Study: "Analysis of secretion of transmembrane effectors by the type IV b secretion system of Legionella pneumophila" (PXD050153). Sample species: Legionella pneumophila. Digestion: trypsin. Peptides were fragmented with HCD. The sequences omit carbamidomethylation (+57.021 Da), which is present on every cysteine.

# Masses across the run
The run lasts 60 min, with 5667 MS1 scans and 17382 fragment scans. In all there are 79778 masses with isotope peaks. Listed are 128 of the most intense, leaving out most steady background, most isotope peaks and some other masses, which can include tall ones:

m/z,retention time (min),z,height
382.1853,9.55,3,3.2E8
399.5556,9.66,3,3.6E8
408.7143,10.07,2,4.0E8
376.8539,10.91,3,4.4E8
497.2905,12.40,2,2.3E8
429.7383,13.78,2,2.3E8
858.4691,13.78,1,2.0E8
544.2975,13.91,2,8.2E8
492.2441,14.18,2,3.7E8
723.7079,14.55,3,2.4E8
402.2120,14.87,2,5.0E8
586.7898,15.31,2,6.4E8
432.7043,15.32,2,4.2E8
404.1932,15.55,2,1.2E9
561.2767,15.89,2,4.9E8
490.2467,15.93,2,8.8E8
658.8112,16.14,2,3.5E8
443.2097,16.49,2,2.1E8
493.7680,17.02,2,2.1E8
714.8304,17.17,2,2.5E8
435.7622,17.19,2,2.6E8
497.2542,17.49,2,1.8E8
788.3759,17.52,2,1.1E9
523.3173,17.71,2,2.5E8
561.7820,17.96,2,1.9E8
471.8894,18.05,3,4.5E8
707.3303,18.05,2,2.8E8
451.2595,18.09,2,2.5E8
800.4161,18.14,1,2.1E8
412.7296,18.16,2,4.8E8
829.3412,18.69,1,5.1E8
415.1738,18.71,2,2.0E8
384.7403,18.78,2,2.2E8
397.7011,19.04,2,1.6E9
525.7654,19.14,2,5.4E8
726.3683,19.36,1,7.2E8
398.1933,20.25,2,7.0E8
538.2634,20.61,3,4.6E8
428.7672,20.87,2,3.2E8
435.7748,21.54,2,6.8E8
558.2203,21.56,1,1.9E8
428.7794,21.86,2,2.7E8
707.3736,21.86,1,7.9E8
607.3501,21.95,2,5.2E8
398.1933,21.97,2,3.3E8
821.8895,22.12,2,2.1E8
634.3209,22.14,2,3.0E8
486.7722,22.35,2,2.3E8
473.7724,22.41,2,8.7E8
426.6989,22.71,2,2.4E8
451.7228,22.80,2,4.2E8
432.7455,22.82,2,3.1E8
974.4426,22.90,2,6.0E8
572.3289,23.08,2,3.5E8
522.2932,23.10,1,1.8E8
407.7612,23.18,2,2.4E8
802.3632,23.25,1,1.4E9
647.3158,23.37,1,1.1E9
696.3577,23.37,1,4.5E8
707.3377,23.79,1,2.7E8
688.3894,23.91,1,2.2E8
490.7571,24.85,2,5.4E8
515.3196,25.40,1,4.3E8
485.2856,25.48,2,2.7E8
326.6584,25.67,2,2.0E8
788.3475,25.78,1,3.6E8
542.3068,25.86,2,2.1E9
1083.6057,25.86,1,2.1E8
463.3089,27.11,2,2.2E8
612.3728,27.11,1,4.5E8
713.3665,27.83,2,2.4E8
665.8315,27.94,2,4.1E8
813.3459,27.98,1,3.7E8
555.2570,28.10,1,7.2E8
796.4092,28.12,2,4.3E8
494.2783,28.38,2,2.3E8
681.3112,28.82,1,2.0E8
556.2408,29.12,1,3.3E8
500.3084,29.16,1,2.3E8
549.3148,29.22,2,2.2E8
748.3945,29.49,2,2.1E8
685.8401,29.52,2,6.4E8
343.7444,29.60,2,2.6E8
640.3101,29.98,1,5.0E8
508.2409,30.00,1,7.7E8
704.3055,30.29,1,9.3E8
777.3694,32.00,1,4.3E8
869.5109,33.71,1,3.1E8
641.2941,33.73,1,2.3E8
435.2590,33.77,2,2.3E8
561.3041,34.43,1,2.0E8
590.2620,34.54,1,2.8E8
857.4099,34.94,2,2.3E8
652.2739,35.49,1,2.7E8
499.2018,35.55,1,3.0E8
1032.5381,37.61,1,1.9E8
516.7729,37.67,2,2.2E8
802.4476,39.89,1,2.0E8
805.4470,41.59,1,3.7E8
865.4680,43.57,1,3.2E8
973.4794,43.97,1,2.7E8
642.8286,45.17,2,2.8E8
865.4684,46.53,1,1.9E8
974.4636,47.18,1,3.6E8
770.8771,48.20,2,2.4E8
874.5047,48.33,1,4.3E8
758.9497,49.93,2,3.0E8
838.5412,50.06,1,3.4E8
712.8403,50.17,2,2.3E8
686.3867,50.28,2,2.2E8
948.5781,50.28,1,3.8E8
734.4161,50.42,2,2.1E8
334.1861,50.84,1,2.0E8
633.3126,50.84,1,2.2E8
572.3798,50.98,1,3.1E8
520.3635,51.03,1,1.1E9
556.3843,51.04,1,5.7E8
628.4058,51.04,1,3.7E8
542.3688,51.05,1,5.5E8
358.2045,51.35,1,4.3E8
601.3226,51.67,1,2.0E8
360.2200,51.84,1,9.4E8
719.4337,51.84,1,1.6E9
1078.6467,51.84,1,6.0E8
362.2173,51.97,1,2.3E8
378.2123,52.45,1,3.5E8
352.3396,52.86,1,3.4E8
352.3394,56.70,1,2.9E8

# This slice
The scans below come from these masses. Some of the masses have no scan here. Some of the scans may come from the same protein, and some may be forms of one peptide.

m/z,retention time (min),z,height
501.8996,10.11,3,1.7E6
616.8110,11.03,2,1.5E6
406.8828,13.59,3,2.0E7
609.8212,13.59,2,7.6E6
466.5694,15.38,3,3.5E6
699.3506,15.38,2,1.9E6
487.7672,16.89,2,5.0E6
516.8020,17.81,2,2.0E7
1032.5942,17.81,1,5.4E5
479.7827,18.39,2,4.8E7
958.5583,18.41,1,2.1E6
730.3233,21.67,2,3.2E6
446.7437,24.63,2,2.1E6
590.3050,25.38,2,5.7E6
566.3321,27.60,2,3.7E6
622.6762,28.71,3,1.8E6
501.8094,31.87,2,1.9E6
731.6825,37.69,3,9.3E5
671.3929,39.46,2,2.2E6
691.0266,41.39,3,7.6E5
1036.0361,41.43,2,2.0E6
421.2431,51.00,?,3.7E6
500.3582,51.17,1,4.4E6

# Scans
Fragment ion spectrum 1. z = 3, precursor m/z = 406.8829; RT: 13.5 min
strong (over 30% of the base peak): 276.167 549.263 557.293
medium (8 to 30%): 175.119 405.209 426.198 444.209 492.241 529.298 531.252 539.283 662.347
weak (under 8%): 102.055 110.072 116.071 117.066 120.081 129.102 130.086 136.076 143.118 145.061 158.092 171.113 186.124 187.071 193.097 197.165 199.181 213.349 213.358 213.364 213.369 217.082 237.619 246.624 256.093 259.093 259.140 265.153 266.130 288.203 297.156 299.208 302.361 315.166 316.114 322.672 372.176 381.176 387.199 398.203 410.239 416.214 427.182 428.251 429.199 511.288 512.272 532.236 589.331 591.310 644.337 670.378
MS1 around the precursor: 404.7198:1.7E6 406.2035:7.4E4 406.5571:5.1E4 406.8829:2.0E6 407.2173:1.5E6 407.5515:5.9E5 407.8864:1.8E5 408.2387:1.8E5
Fragment annotation:
mz,ion
102.055,immonium E
117.066,int GS-CO
143.118,int LG-CO
145.061,int GS
158.092,y1-NH3
171.113,int LG
175.119,y1
186.124,b2
187.071,int GE
217.082,int SE
237.619,y4-H2O^2
246.624,y4^2
259.093,int EE
259.140,y2-NH3
266.130,y5-H2O^2
276.167,y2
297.156,b3-H2O
315.166,b3
316.114,int GEE
322.672,y6-H2O^2
372.176,int EEI
387.199,y3-H2O
405.209,y3
416.214,a4
426.198,b4-H2O
427.182,b4-NH3
429.199,int GEEI
444.209,b4
492.241,y4
529.298,a5
531.252,y5-H2O
532.236,y5-NH3
539.283,b5-H2O
549.263,y5
557.293,b5
644.337,y6-H2O
662.347,y6
670.378,b6
Candidate: KGEEILGSETR
Est. probability: 99%
Protein: Protein RecA (recA, Q5ZUJ7)

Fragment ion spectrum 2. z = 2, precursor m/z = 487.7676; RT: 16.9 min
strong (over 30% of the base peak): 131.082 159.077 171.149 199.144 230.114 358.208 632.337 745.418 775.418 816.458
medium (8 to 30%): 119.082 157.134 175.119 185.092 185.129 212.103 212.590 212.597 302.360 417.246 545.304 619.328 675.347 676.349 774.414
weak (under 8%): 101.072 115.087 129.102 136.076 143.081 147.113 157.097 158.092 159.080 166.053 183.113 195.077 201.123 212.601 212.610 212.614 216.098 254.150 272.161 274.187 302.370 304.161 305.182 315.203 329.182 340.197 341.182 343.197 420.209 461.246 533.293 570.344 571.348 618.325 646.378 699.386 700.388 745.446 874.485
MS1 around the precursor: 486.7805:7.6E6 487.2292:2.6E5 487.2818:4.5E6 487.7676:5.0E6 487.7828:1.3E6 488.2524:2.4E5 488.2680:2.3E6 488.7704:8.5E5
Fragment annotation:
mz,ion
101.072,immonium Q
115.087,int AA-CO
131.082,a2
143.081,int AA
157.134,int AL-CO
158.092,y1-NH3
159.077,b2
175.119,y1
183.113,int LS-H2O
185.129,int AL
201.123,int LS
212.103,b3-H2O
216.098,int SQ
230.114,b3
254.150,int ALS-H2O
272.161,int ALS
304.161,y2
315.203,a4
329.182,int LSQ
343.197,b4
417.246,y3
545.304,y4
632.337,y5
745.418,y6
816.458,y7
Candidate: SAALSQIER
Est. probability: 99%
Protein: Protein RecA (recA, Q5ZUJ7)

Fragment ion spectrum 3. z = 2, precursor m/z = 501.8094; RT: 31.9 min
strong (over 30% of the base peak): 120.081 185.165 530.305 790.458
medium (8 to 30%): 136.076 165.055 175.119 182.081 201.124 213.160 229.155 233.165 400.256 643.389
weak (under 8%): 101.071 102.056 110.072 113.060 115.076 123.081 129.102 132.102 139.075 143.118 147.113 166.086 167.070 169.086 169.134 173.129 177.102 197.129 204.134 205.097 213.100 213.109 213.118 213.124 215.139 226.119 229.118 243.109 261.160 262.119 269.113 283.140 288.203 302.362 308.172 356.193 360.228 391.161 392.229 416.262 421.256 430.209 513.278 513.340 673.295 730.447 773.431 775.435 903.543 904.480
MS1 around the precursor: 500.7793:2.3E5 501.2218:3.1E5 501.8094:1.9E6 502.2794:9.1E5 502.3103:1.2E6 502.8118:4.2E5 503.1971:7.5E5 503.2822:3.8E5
Fragment annotation:
mz,ion
101.071,immonium Q
120.081,immonium F
175.119,y1
185.165,a2
213.160,b2
233.165,int IF-CO
243.109,int NQ
261.160,int IF
288.203,y2
356.193,int INQ
360.228,b3
416.262,y3
513.278,y4-NH3
530.305,y4
643.389,y5
773.431,y6-NH3
790.458,y6
903.543,y7
Candidate: VIFINQIR
Est. probability: 99%
Protein: Protein RecA (recA, Q5ZUJ7)

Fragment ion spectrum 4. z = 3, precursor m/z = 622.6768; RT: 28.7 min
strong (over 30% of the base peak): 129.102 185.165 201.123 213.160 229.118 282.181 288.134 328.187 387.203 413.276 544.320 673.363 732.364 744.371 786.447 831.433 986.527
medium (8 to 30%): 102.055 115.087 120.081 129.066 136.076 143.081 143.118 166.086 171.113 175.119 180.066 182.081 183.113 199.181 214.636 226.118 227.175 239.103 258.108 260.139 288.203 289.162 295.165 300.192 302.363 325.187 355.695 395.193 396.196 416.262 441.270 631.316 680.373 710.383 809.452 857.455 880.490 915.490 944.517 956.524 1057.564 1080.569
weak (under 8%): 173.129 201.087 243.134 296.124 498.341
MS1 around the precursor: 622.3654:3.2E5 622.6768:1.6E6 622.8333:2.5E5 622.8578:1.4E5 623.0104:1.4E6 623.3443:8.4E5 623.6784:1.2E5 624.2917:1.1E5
Fragment annotation:
mz,ion
102.055,immonium E
175.119,y1
288.203,y2
325.187,int PQV
355.695,b6^2
416.262,y3
544.320,y4
673.363,y5
710.383,b6
786.447,y6
809.452,b7
880.490,b8
915.490,y7
986.527,y8
1057.564,y9
1080.569,b10
Candidate: LKENPQVAAELEQQIR
Est. probability: 99%
Protein: Protein RecA (recA, Q5ZUJ7)

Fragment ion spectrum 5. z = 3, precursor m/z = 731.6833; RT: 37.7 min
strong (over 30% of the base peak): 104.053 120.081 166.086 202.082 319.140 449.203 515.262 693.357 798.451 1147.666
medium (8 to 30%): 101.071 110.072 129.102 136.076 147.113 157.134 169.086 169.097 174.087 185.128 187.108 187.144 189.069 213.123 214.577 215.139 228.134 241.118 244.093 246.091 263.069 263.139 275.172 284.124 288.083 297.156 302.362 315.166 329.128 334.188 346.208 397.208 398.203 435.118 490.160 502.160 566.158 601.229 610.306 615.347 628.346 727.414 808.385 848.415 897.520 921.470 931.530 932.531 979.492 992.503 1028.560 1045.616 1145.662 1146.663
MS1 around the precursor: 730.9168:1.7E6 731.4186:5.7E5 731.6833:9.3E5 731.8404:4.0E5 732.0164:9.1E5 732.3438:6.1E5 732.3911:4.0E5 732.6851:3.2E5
Fragment annotation:
mz,ion
101.071,immonium Q
104.053,immonium M
110.072,immonium H
120.081,immonium F
129.102,y1-H2O
136.076,immonium Y
147.113,y1
189.069,b2
246.091,b3
275.172,y2
329.128,b4-H2O
346.208,y3
397.208,int ALDP
693.357,y6
808.385,y7
921.470,y8
992.503,y9
Candidate: MGGTAAFIDAEHALDPSYAQK
Est. probability: 90%
Protein: Protein RecA (recA, Q5ZUJ7)

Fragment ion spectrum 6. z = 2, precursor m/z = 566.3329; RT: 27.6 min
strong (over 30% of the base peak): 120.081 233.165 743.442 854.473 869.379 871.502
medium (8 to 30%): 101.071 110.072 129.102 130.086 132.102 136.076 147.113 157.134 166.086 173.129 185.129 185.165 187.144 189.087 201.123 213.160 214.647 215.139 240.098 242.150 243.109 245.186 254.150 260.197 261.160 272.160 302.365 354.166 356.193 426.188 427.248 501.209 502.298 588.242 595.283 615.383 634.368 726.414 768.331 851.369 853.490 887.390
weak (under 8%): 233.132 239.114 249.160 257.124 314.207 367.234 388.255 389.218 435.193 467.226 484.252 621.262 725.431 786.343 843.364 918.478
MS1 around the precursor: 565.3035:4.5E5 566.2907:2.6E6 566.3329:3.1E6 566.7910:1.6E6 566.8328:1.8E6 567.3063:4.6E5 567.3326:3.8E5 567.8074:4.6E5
Fragment annotation:
mz,ion
101.071,immonium Q
120.081,immonium F
129.102,y1-H2O
130.086,y1-NH3
147.113,y1
233.165,a2
242.150,int LQ
243.109,int NQ
257.124,int QQ
260.197,y2
261.160,b2
356.193,int QLN
388.255,y3
389.218,b3
484.252,int QQLN
502.298,y4
615.383,y5
726.414,y6-NH3
743.442,y6
854.473,y7-NH3
871.502,y7
Candidate: FLQQLNQIK
Est. probability: 99%
Protein: DUF5638 domain-containing protein (NCTC12000_02419, A0A378K6T7)

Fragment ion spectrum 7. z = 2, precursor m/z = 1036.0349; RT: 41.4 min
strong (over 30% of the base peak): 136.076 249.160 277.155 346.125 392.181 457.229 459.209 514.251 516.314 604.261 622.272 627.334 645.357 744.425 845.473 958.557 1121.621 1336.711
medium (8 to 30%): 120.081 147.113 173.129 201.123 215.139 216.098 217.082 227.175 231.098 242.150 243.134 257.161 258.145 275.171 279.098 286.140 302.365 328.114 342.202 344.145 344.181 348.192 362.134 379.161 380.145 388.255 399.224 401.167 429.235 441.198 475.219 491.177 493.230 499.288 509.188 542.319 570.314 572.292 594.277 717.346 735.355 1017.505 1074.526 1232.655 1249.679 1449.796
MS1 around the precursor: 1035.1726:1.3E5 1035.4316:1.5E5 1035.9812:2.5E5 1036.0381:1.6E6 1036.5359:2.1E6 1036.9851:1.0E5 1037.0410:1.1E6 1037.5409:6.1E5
Fragment annotation:
mz,ion
136.076,immonium Y
147.113,y1
173.129,int IS-CO
201.123,int IS
215.139,int IT
216.098,int SQ
217.082,int DT
231.098,int TE
242.150,int QL
243.134,int EI
249.160,a2
257.161,y2-H2O
258.145,y2-NH3
275.171,y2
277.155,b2
279.098,int YD
328.114,int DTE-H2O
344.181,int TEI
346.125,int DTE
362.134,int YDT-H2O
379.161,int SQY
380.145,int YDT
388.255,y3
392.181,b3
459.209,int DTEI
475.219,b4-H2O
493.230,b4
499.288,y4-NH3
509.188,int YDTE
516.314,y4
594.277,a5
604.261,b5-H2O
622.272,b5
645.357,y5
717.346,b6-H2O
735.355,b6
744.425,y6
845.473,y7
958.557,y8
1121.621,y9
1232.655,y10-NH3
1249.679,y10
1336.711,y11
1449.796,y12
Candidate: LYDTEISQYITVEQLQK
Est. probability: 99%
Protein: Polyhydroxyalkanoate biosynthesis repressor PhaR (JBK99_07265, A0A128SU86)

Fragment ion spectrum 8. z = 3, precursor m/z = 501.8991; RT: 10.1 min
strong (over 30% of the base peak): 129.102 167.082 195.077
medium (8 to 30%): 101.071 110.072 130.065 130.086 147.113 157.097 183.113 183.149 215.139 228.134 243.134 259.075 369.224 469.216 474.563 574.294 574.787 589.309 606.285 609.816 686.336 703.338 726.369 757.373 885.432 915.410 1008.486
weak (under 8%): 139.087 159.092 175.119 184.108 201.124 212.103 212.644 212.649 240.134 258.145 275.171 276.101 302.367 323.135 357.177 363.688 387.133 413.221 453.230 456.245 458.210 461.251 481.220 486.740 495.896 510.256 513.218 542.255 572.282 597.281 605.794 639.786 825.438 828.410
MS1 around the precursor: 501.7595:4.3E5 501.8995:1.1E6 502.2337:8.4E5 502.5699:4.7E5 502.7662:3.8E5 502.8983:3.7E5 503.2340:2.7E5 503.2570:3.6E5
Fragment annotation:
mz,ion
101.071,a1
110.072,immonium H
129.102,y1-H2O
130.086,y1-NH3
147.113,y1
159.092,immonium W
212.103,b2-CH4SO
258.145,y2-NH3
259.075,b2-NH3
275.171,y2
276.101,b2
363.688,y5^2
387.133,b3-NH3
413.221,y6^2
461.251,y3
486.740,y7^2
495.896,prec-H2O^3
513.218,b8-H2O^2
542.255,y8-NH3^2
572.282,y4-NH3
589.309,y4
606.285,y9-NH3^2
726.369,y5
825.438,y6
Candidate: QM[Oxidation]QQM[Oxidation]VHQWQK
Est. probability: 99%
Protein: Polyhydroxyalkanoate biosynthesis repressor PhaR (JBK99_07265, A0A128SU86)

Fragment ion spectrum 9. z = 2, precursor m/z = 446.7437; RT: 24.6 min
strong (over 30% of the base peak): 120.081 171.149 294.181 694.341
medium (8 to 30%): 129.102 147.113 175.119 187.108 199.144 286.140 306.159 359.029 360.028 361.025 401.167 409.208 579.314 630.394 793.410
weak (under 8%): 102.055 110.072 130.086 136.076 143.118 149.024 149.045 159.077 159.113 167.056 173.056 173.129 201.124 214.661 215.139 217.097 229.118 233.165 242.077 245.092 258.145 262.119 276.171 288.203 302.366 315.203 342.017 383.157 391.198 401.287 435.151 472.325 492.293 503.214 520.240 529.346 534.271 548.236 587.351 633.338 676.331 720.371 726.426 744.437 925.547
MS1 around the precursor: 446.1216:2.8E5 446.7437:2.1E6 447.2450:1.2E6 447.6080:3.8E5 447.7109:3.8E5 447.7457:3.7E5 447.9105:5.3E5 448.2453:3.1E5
Fragment annotation:
mz,ion
120.081,immonium F
129.102,y1-H2O
130.086,y1-NH3
147.113,y1
171.149,a2
173.056,int DG
199.144,b2
201.124,int ID-CO
229.118,int ID
276.171,y2-H2O
286.140,int DGI
294.181,y2
391.198,y3-H2O
401.167,int DGID
409.208,y3
579.314,y5
676.331,y6-H2O
694.341,y6
793.410,y7
Candidate: VVDGIDFK
Est. probability: 99%
Protein: Polyhydroxyalkanoate biosynthesis repressor PhaR (JBK99_07265, A0A128SU86)

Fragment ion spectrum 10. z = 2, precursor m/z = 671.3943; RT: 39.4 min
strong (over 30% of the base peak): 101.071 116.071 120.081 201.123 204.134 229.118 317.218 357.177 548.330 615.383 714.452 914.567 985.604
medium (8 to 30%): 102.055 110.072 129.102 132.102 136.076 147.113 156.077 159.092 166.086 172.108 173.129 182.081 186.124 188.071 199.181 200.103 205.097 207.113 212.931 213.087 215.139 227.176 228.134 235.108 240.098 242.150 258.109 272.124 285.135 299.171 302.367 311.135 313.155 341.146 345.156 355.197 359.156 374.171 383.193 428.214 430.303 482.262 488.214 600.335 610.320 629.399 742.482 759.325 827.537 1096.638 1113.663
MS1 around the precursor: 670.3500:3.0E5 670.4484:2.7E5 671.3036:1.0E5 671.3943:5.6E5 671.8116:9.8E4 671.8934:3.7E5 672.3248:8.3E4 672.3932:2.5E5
Fragment annotation:
mz,ion
101.071,immonium Q
102.055,immonium E
129.102,y1-H2O
147.113,y1
172.108,int QA-CO
186.124,y2-H2O
199.181,int LL-CO
200.103,int QA
201.123,a2
204.134,y2
227.176,int LL
229.118,b2
240.098,int EQ-H2O
242.150,int QL
258.109,int EQ
299.171,int GQL
317.218,y3
357.177,b3
428.214,b4
430.303,y4
548.330,y11-H2O^2
610.320,b6-H2O
615.383,y6
714.452,y7
827.537,y8
914.567,y9
985.604,y10
1096.638,y11-NH3
1113.663,y11
Candidate: VEQASLVGQLLGK
Est. probability: 99%
Protein: Large ribosomal subunit protein uL18 (rplR, Q5ZYM7)

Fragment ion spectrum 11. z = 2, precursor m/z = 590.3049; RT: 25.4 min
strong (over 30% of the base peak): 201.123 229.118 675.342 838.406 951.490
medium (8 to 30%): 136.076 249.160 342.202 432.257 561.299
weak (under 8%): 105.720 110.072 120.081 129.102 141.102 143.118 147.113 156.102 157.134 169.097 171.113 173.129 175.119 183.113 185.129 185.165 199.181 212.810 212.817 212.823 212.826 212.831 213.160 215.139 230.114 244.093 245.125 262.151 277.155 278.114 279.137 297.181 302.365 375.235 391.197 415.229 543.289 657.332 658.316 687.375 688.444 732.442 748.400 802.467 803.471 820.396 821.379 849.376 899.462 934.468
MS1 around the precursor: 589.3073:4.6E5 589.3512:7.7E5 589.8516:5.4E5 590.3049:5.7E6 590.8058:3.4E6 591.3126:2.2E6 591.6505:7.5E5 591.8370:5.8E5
Fragment annotation:
mz,ion
136.076,immonium Y
143.118,int GI-CO
171.113,int GI
175.119,y1
201.123,a2
229.118,b2
244.093,int NE
245.125,y2-NH3
249.160,int LY-CO
262.151,y2
277.155,int LY
278.114,int YN
342.202,b3
375.235,y3
391.197,int LYN
415.229,y4-NH3
432.257,y4
543.289,y5-H2O
561.299,y5
657.332,y6-H2O
658.316,y6-NH3
675.342,y6
820.396,y7-H2O
821.379,y7-NH3
838.406,y7
934.468,y8-NH3
951.490,y8
Candidate: DILYNEGISR
Est. probability: 99%
Protein: Protein RecA (recA, Q5ZUJ7)

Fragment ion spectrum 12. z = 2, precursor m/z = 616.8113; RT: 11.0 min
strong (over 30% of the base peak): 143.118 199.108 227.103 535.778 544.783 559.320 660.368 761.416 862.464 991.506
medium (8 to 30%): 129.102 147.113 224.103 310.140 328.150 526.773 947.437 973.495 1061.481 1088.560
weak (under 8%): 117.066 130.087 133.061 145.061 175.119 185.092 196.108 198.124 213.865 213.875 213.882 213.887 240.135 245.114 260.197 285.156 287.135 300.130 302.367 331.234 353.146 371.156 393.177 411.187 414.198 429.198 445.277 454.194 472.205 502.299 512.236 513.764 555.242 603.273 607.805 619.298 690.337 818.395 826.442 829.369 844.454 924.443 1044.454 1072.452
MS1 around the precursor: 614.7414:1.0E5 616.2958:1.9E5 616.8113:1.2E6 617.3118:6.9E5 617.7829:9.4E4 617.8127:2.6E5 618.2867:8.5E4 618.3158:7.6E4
Fragment annotation:
mz,ion
117.066,a2
129.102,y1-H2O
130.087,y1-NH3
145.061,b2
147.113,y1
185.092,int SP
199.108,int PE-CO
224.103,b3-H2O
227.103,int PE
260.197,y2
300.130,int GGNA
310.140,int PET-H2O
328.150,int PET
331.234,y3
353.146,b4-H2O
371.156,b4
429.198,int PETT
445.277,y4
454.194,b5-H2O
472.205,b5
502.299,y5
535.778,y11-H2O^2
544.783,y11^2
555.242,b6-H2O
559.320,y6
607.805,prec-H2O^2
660.368,y7
761.416,y8
844.454,y9-H2O
862.464,y9
973.495,y10-H2O
991.506,y10
1088.560,y11
Candidate: GSPETTTGGNALK
Est. probability: 99%
Protein: Protein RecA (recA, Q5ZUJ7)

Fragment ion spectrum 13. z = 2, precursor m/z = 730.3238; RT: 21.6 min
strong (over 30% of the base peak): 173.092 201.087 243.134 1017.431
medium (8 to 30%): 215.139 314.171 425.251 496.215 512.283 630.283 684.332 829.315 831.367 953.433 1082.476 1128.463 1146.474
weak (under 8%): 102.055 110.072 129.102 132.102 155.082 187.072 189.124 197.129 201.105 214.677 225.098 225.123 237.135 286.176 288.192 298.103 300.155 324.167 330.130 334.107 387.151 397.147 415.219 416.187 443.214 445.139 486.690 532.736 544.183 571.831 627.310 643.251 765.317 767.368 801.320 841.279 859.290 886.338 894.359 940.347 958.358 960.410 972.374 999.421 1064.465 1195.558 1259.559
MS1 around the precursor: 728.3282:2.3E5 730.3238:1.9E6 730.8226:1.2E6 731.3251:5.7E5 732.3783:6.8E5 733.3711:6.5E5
Fragment annotation:
mz,ion
102.055,immonium E
110.072,immonium H
132.102,y1
173.092,a2
187.072,int EG
189.124,y2
201.087,b2
215.139,int EI-CO
225.098,int SH
225.123,int EI-H2O
237.135,int HV
243.134,int EI
286.176,a3
288.192,y3
300.155,int IEG
314.171,b3
324.167,int SHV
334.107,int GEM[Oxidation]
397.147,int GDSH
415.219,a4
416.187,y8^2
425.251,y4
443.214,b4
512.283,y5
627.310,y6
630.283,y12^2
684.332,y7
767.368,y8-CH4SO
831.367,y8
953.433,y10-CH4SO
960.410,y9
999.421,y10-H2O
1017.431,y10
1082.476,y11-CH4SO
1128.463,y11-H2O
1146.474,y11
1195.558,y12-CH4SO
1259.559,y12
Candidate: AEIEGEM[Oxidation]GDSHVGL
Est. probability: 99%
Protein: Protein RecA (recA, Q5ZUJ7)

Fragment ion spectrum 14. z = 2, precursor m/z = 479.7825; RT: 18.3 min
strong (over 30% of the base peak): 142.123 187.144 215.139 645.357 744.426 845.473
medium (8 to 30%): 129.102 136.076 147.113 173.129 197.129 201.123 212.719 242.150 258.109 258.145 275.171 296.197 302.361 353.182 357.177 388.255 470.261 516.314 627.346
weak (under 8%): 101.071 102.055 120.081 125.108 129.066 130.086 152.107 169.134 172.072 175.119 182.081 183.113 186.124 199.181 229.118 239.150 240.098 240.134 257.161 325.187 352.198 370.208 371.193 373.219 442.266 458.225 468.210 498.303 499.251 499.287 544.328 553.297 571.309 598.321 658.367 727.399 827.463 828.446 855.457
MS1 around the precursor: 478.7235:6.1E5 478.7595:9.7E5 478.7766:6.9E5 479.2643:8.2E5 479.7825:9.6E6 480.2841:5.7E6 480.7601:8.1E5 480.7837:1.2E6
Compared with scan 7, the neutral mass is about 1112.50 Da lighter. The peaks in common include that scan's y1, y2, y3, y4, y5, y6 and y7.
Fragment annotation:
mz,ion
101.071,immonium Q
102.055,immonium E
129.102,y1-H2O
130.086,y1-NH3
147.113,y1
173.129,int TV-CO
183.113,int TV-H2O
187.144,a2
197.129,b2-H2O
201.123,int TV
215.139,b2
229.118,int VE
240.098,int EQ-H2O
242.150,int QL
257.161,y2-H2O
258.109,int EQ
258.145,y2-NH3
275.171,y2
296.197,b3-H2O
353.182,int EQL-H2O
357.177,int VEQ
370.208,int QLQ
371.193,int EQL
388.255,y3
458.225,int TVEQ
470.261,int VEQL
498.303,y4-H2O
499.251,int EQLQ
499.287,y4-NH3
516.314,y4
553.297,b5-H2O
571.309,b5
627.346,y5-H2O
645.357,y5
727.399,y6-NH3
744.426,y6
827.463,y7-H2O
828.446,y7-NH3
845.473,y7
Candidate: ITVEQLQK
Est. probability: 95%
Next best: LTVEQIQK, probability 5%
Leucine and isoleucine cannot be told apart here.
Protein: Polyhydroxyalkanoate biosynthesis repressor PhaR (JBK99_07265, A0A128SU86)

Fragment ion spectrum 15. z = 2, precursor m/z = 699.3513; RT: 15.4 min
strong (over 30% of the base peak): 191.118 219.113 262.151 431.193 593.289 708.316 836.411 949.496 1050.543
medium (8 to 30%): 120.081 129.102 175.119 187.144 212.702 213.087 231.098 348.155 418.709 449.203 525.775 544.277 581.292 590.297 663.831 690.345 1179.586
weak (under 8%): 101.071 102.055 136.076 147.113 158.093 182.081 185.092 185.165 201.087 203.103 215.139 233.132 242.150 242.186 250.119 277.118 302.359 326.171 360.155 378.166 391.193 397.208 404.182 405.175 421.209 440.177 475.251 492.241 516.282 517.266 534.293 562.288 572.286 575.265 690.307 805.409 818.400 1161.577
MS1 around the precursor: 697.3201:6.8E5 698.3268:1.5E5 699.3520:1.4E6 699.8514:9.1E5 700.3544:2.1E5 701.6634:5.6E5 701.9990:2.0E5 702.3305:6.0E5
Fragment annotation:
mz,ion
102.055,immonium E
120.081,immonium F
158.093,y1-NH3
175.119,y1
185.092,int TT-H2O
187.144,int TI-CO
191.118,a2
203.103,int TT
213.087,int ET-H2O
215.139,int TI
219.113,b2
231.098,int ET
242.186,int IK
262.151,y2
277.118,int FE
348.155,b3
360.155,int FET-H2O
378.166,int FET
391.193,y3
418.709,y7^2
421.209,a4
431.193,b4-H2O
449.203,b4
475.251,y8^2
492.241,y4
517.266,y9-NH3^2
525.775,y9^2
534.293,a5
544.277,b5-H2O
562.288,b5
581.292,y10-H2O^2
590.297,y10^2
593.289,y5
663.831,y11^2
690.307,y6-H2O
690.345,prec-H2O^2
708.316,y6
805.409,b7
818.400,y7-H2O
836.411,y7
949.496,y8
1050.543,y9
1161.577,y10-H2O
1179.586,y10
Candidate: AFETIKDTTESR
Est. probability: 99%
Protein: DUF5638 domain-containing protein (NCTC12000_02419, A0A378K6T7)

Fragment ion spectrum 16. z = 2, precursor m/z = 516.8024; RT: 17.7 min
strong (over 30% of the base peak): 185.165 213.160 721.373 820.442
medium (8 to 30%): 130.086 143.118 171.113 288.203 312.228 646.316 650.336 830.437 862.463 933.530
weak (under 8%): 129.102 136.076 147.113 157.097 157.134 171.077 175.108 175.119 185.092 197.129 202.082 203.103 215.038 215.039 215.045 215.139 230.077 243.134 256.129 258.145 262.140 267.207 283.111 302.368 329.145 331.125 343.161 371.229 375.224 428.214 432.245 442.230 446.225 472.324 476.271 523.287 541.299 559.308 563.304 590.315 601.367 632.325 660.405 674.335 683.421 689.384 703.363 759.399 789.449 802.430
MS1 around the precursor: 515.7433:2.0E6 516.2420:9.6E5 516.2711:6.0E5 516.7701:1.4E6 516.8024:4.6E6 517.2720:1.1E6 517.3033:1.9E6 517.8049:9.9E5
Fragment annotation:
mz,ion
129.102,y1-H2O
130.086,y1-NH3
143.118,int VA-CO
147.113,y1
171.113,int VA
185.165,a2
197.129,int TI-H2O
213.160,b2
215.139,int TI
258.145,int VAS
262.140,y2
312.228,b3
371.229,int LVAS
375.224,y3
476.271,y4
563.304,y5
632.325,y6-H2O
650.336,y6
703.363,y7-H2O
721.373,y7
802.430,y8-H2O
820.442,y8
933.530,y9
Candidate: VLVASSTIDK
Est. probability: 99%
Protein: Large ribosomal subunit protein uL18 (rplR, Q5ZYM7)

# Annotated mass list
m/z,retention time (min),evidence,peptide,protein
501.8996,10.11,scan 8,QM[Oxidation]QQM[Oxidation]VHQWQK,Polyhydroxyalkanoate biosynthesis repressor PhaR (A0A128SU86)
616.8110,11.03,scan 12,GSPETTTGGNALK,recA
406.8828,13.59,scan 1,KGEEILGSETR,recA
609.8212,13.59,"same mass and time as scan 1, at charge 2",KGEEILGSETR,recA
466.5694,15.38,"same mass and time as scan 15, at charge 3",AFETIKDTTESR,DUF5638 domain-containing protein (A0A378K6T7)
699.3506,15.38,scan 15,AFETIKDTTESR,DUF5638 domain-containing protein (A0A378K6T7)
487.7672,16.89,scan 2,SAALSQIER,recA
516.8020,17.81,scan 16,VLVASSTIDK,rplR
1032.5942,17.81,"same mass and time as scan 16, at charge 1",VLVASSTIDK,rplR
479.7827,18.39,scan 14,ITVEQLQK,Polyhydroxyalkanoate biosynthesis repressor PhaR (A0A128SU86)
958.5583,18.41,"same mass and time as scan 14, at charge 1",ITVEQLQK,Polyhydroxyalkanoate biosynthesis repressor PhaR (A0A128SU86)
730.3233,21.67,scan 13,AEIEGEM[Oxidation]GDSHVGL,recA
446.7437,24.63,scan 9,VVDGIDFK,Polyhydroxyalkanoate biosynthesis repressor PhaR (A0A128SU86)
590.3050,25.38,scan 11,DILYNEGISR,recA
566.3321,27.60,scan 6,FLQQLNQIK,DUF5638 domain-containing protein (A0A378K6T7)
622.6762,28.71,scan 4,LKENPQVAAELEQQIR,recA
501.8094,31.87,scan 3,VIFINQIR,recA
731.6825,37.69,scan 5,MGGTAAFIDAEHALDPSYAQK,recA
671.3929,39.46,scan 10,VEQASLVGQLLGK,rplR
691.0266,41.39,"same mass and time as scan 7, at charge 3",LYDTEISQYITVEQLQK,Polyhydroxyalkanoate biosynthesis repressor PhaR (A0A128SU86)
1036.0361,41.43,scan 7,LYDTEISQYITVEQLQK,Polyhydroxyalkanoate biosynthesis repressor PhaR (A0A128SU86)
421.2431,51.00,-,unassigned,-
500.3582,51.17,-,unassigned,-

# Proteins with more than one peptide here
- Scans 1, 2, 3, 4, 5, 11, 12 and 13: 8 peptides of Protein RecA (recA, Q5ZUJ7). These scans cover residues 10-18, 86-106, 153-166, 189-196, 204-216, 233-243, 261-270 and 309-324 of its 348 residues.
- Scans 6 and 15: 2 peptides of DUF5638 domain-containing protein (NCTC12000_02419, A0A378K6T7). These scans cover residues 34-42 and 85-96 of its 216 residues.
- Scans 7, 8, 9 and 14: 4 peptides of Polyhydroxyalkanoate biosynthesis repressor PhaR (JBK99_07265, A0A128SU86). These scans cover residues 13-29, 31-38 and 118-128 of its 132 residues.
- Scans 10 and 16: 2 peptides of Large ribosomal subunit protein uL18 (rplR, Q5ZYM7). These scans cover residues 49-58 and 70-82 of its 119 residues.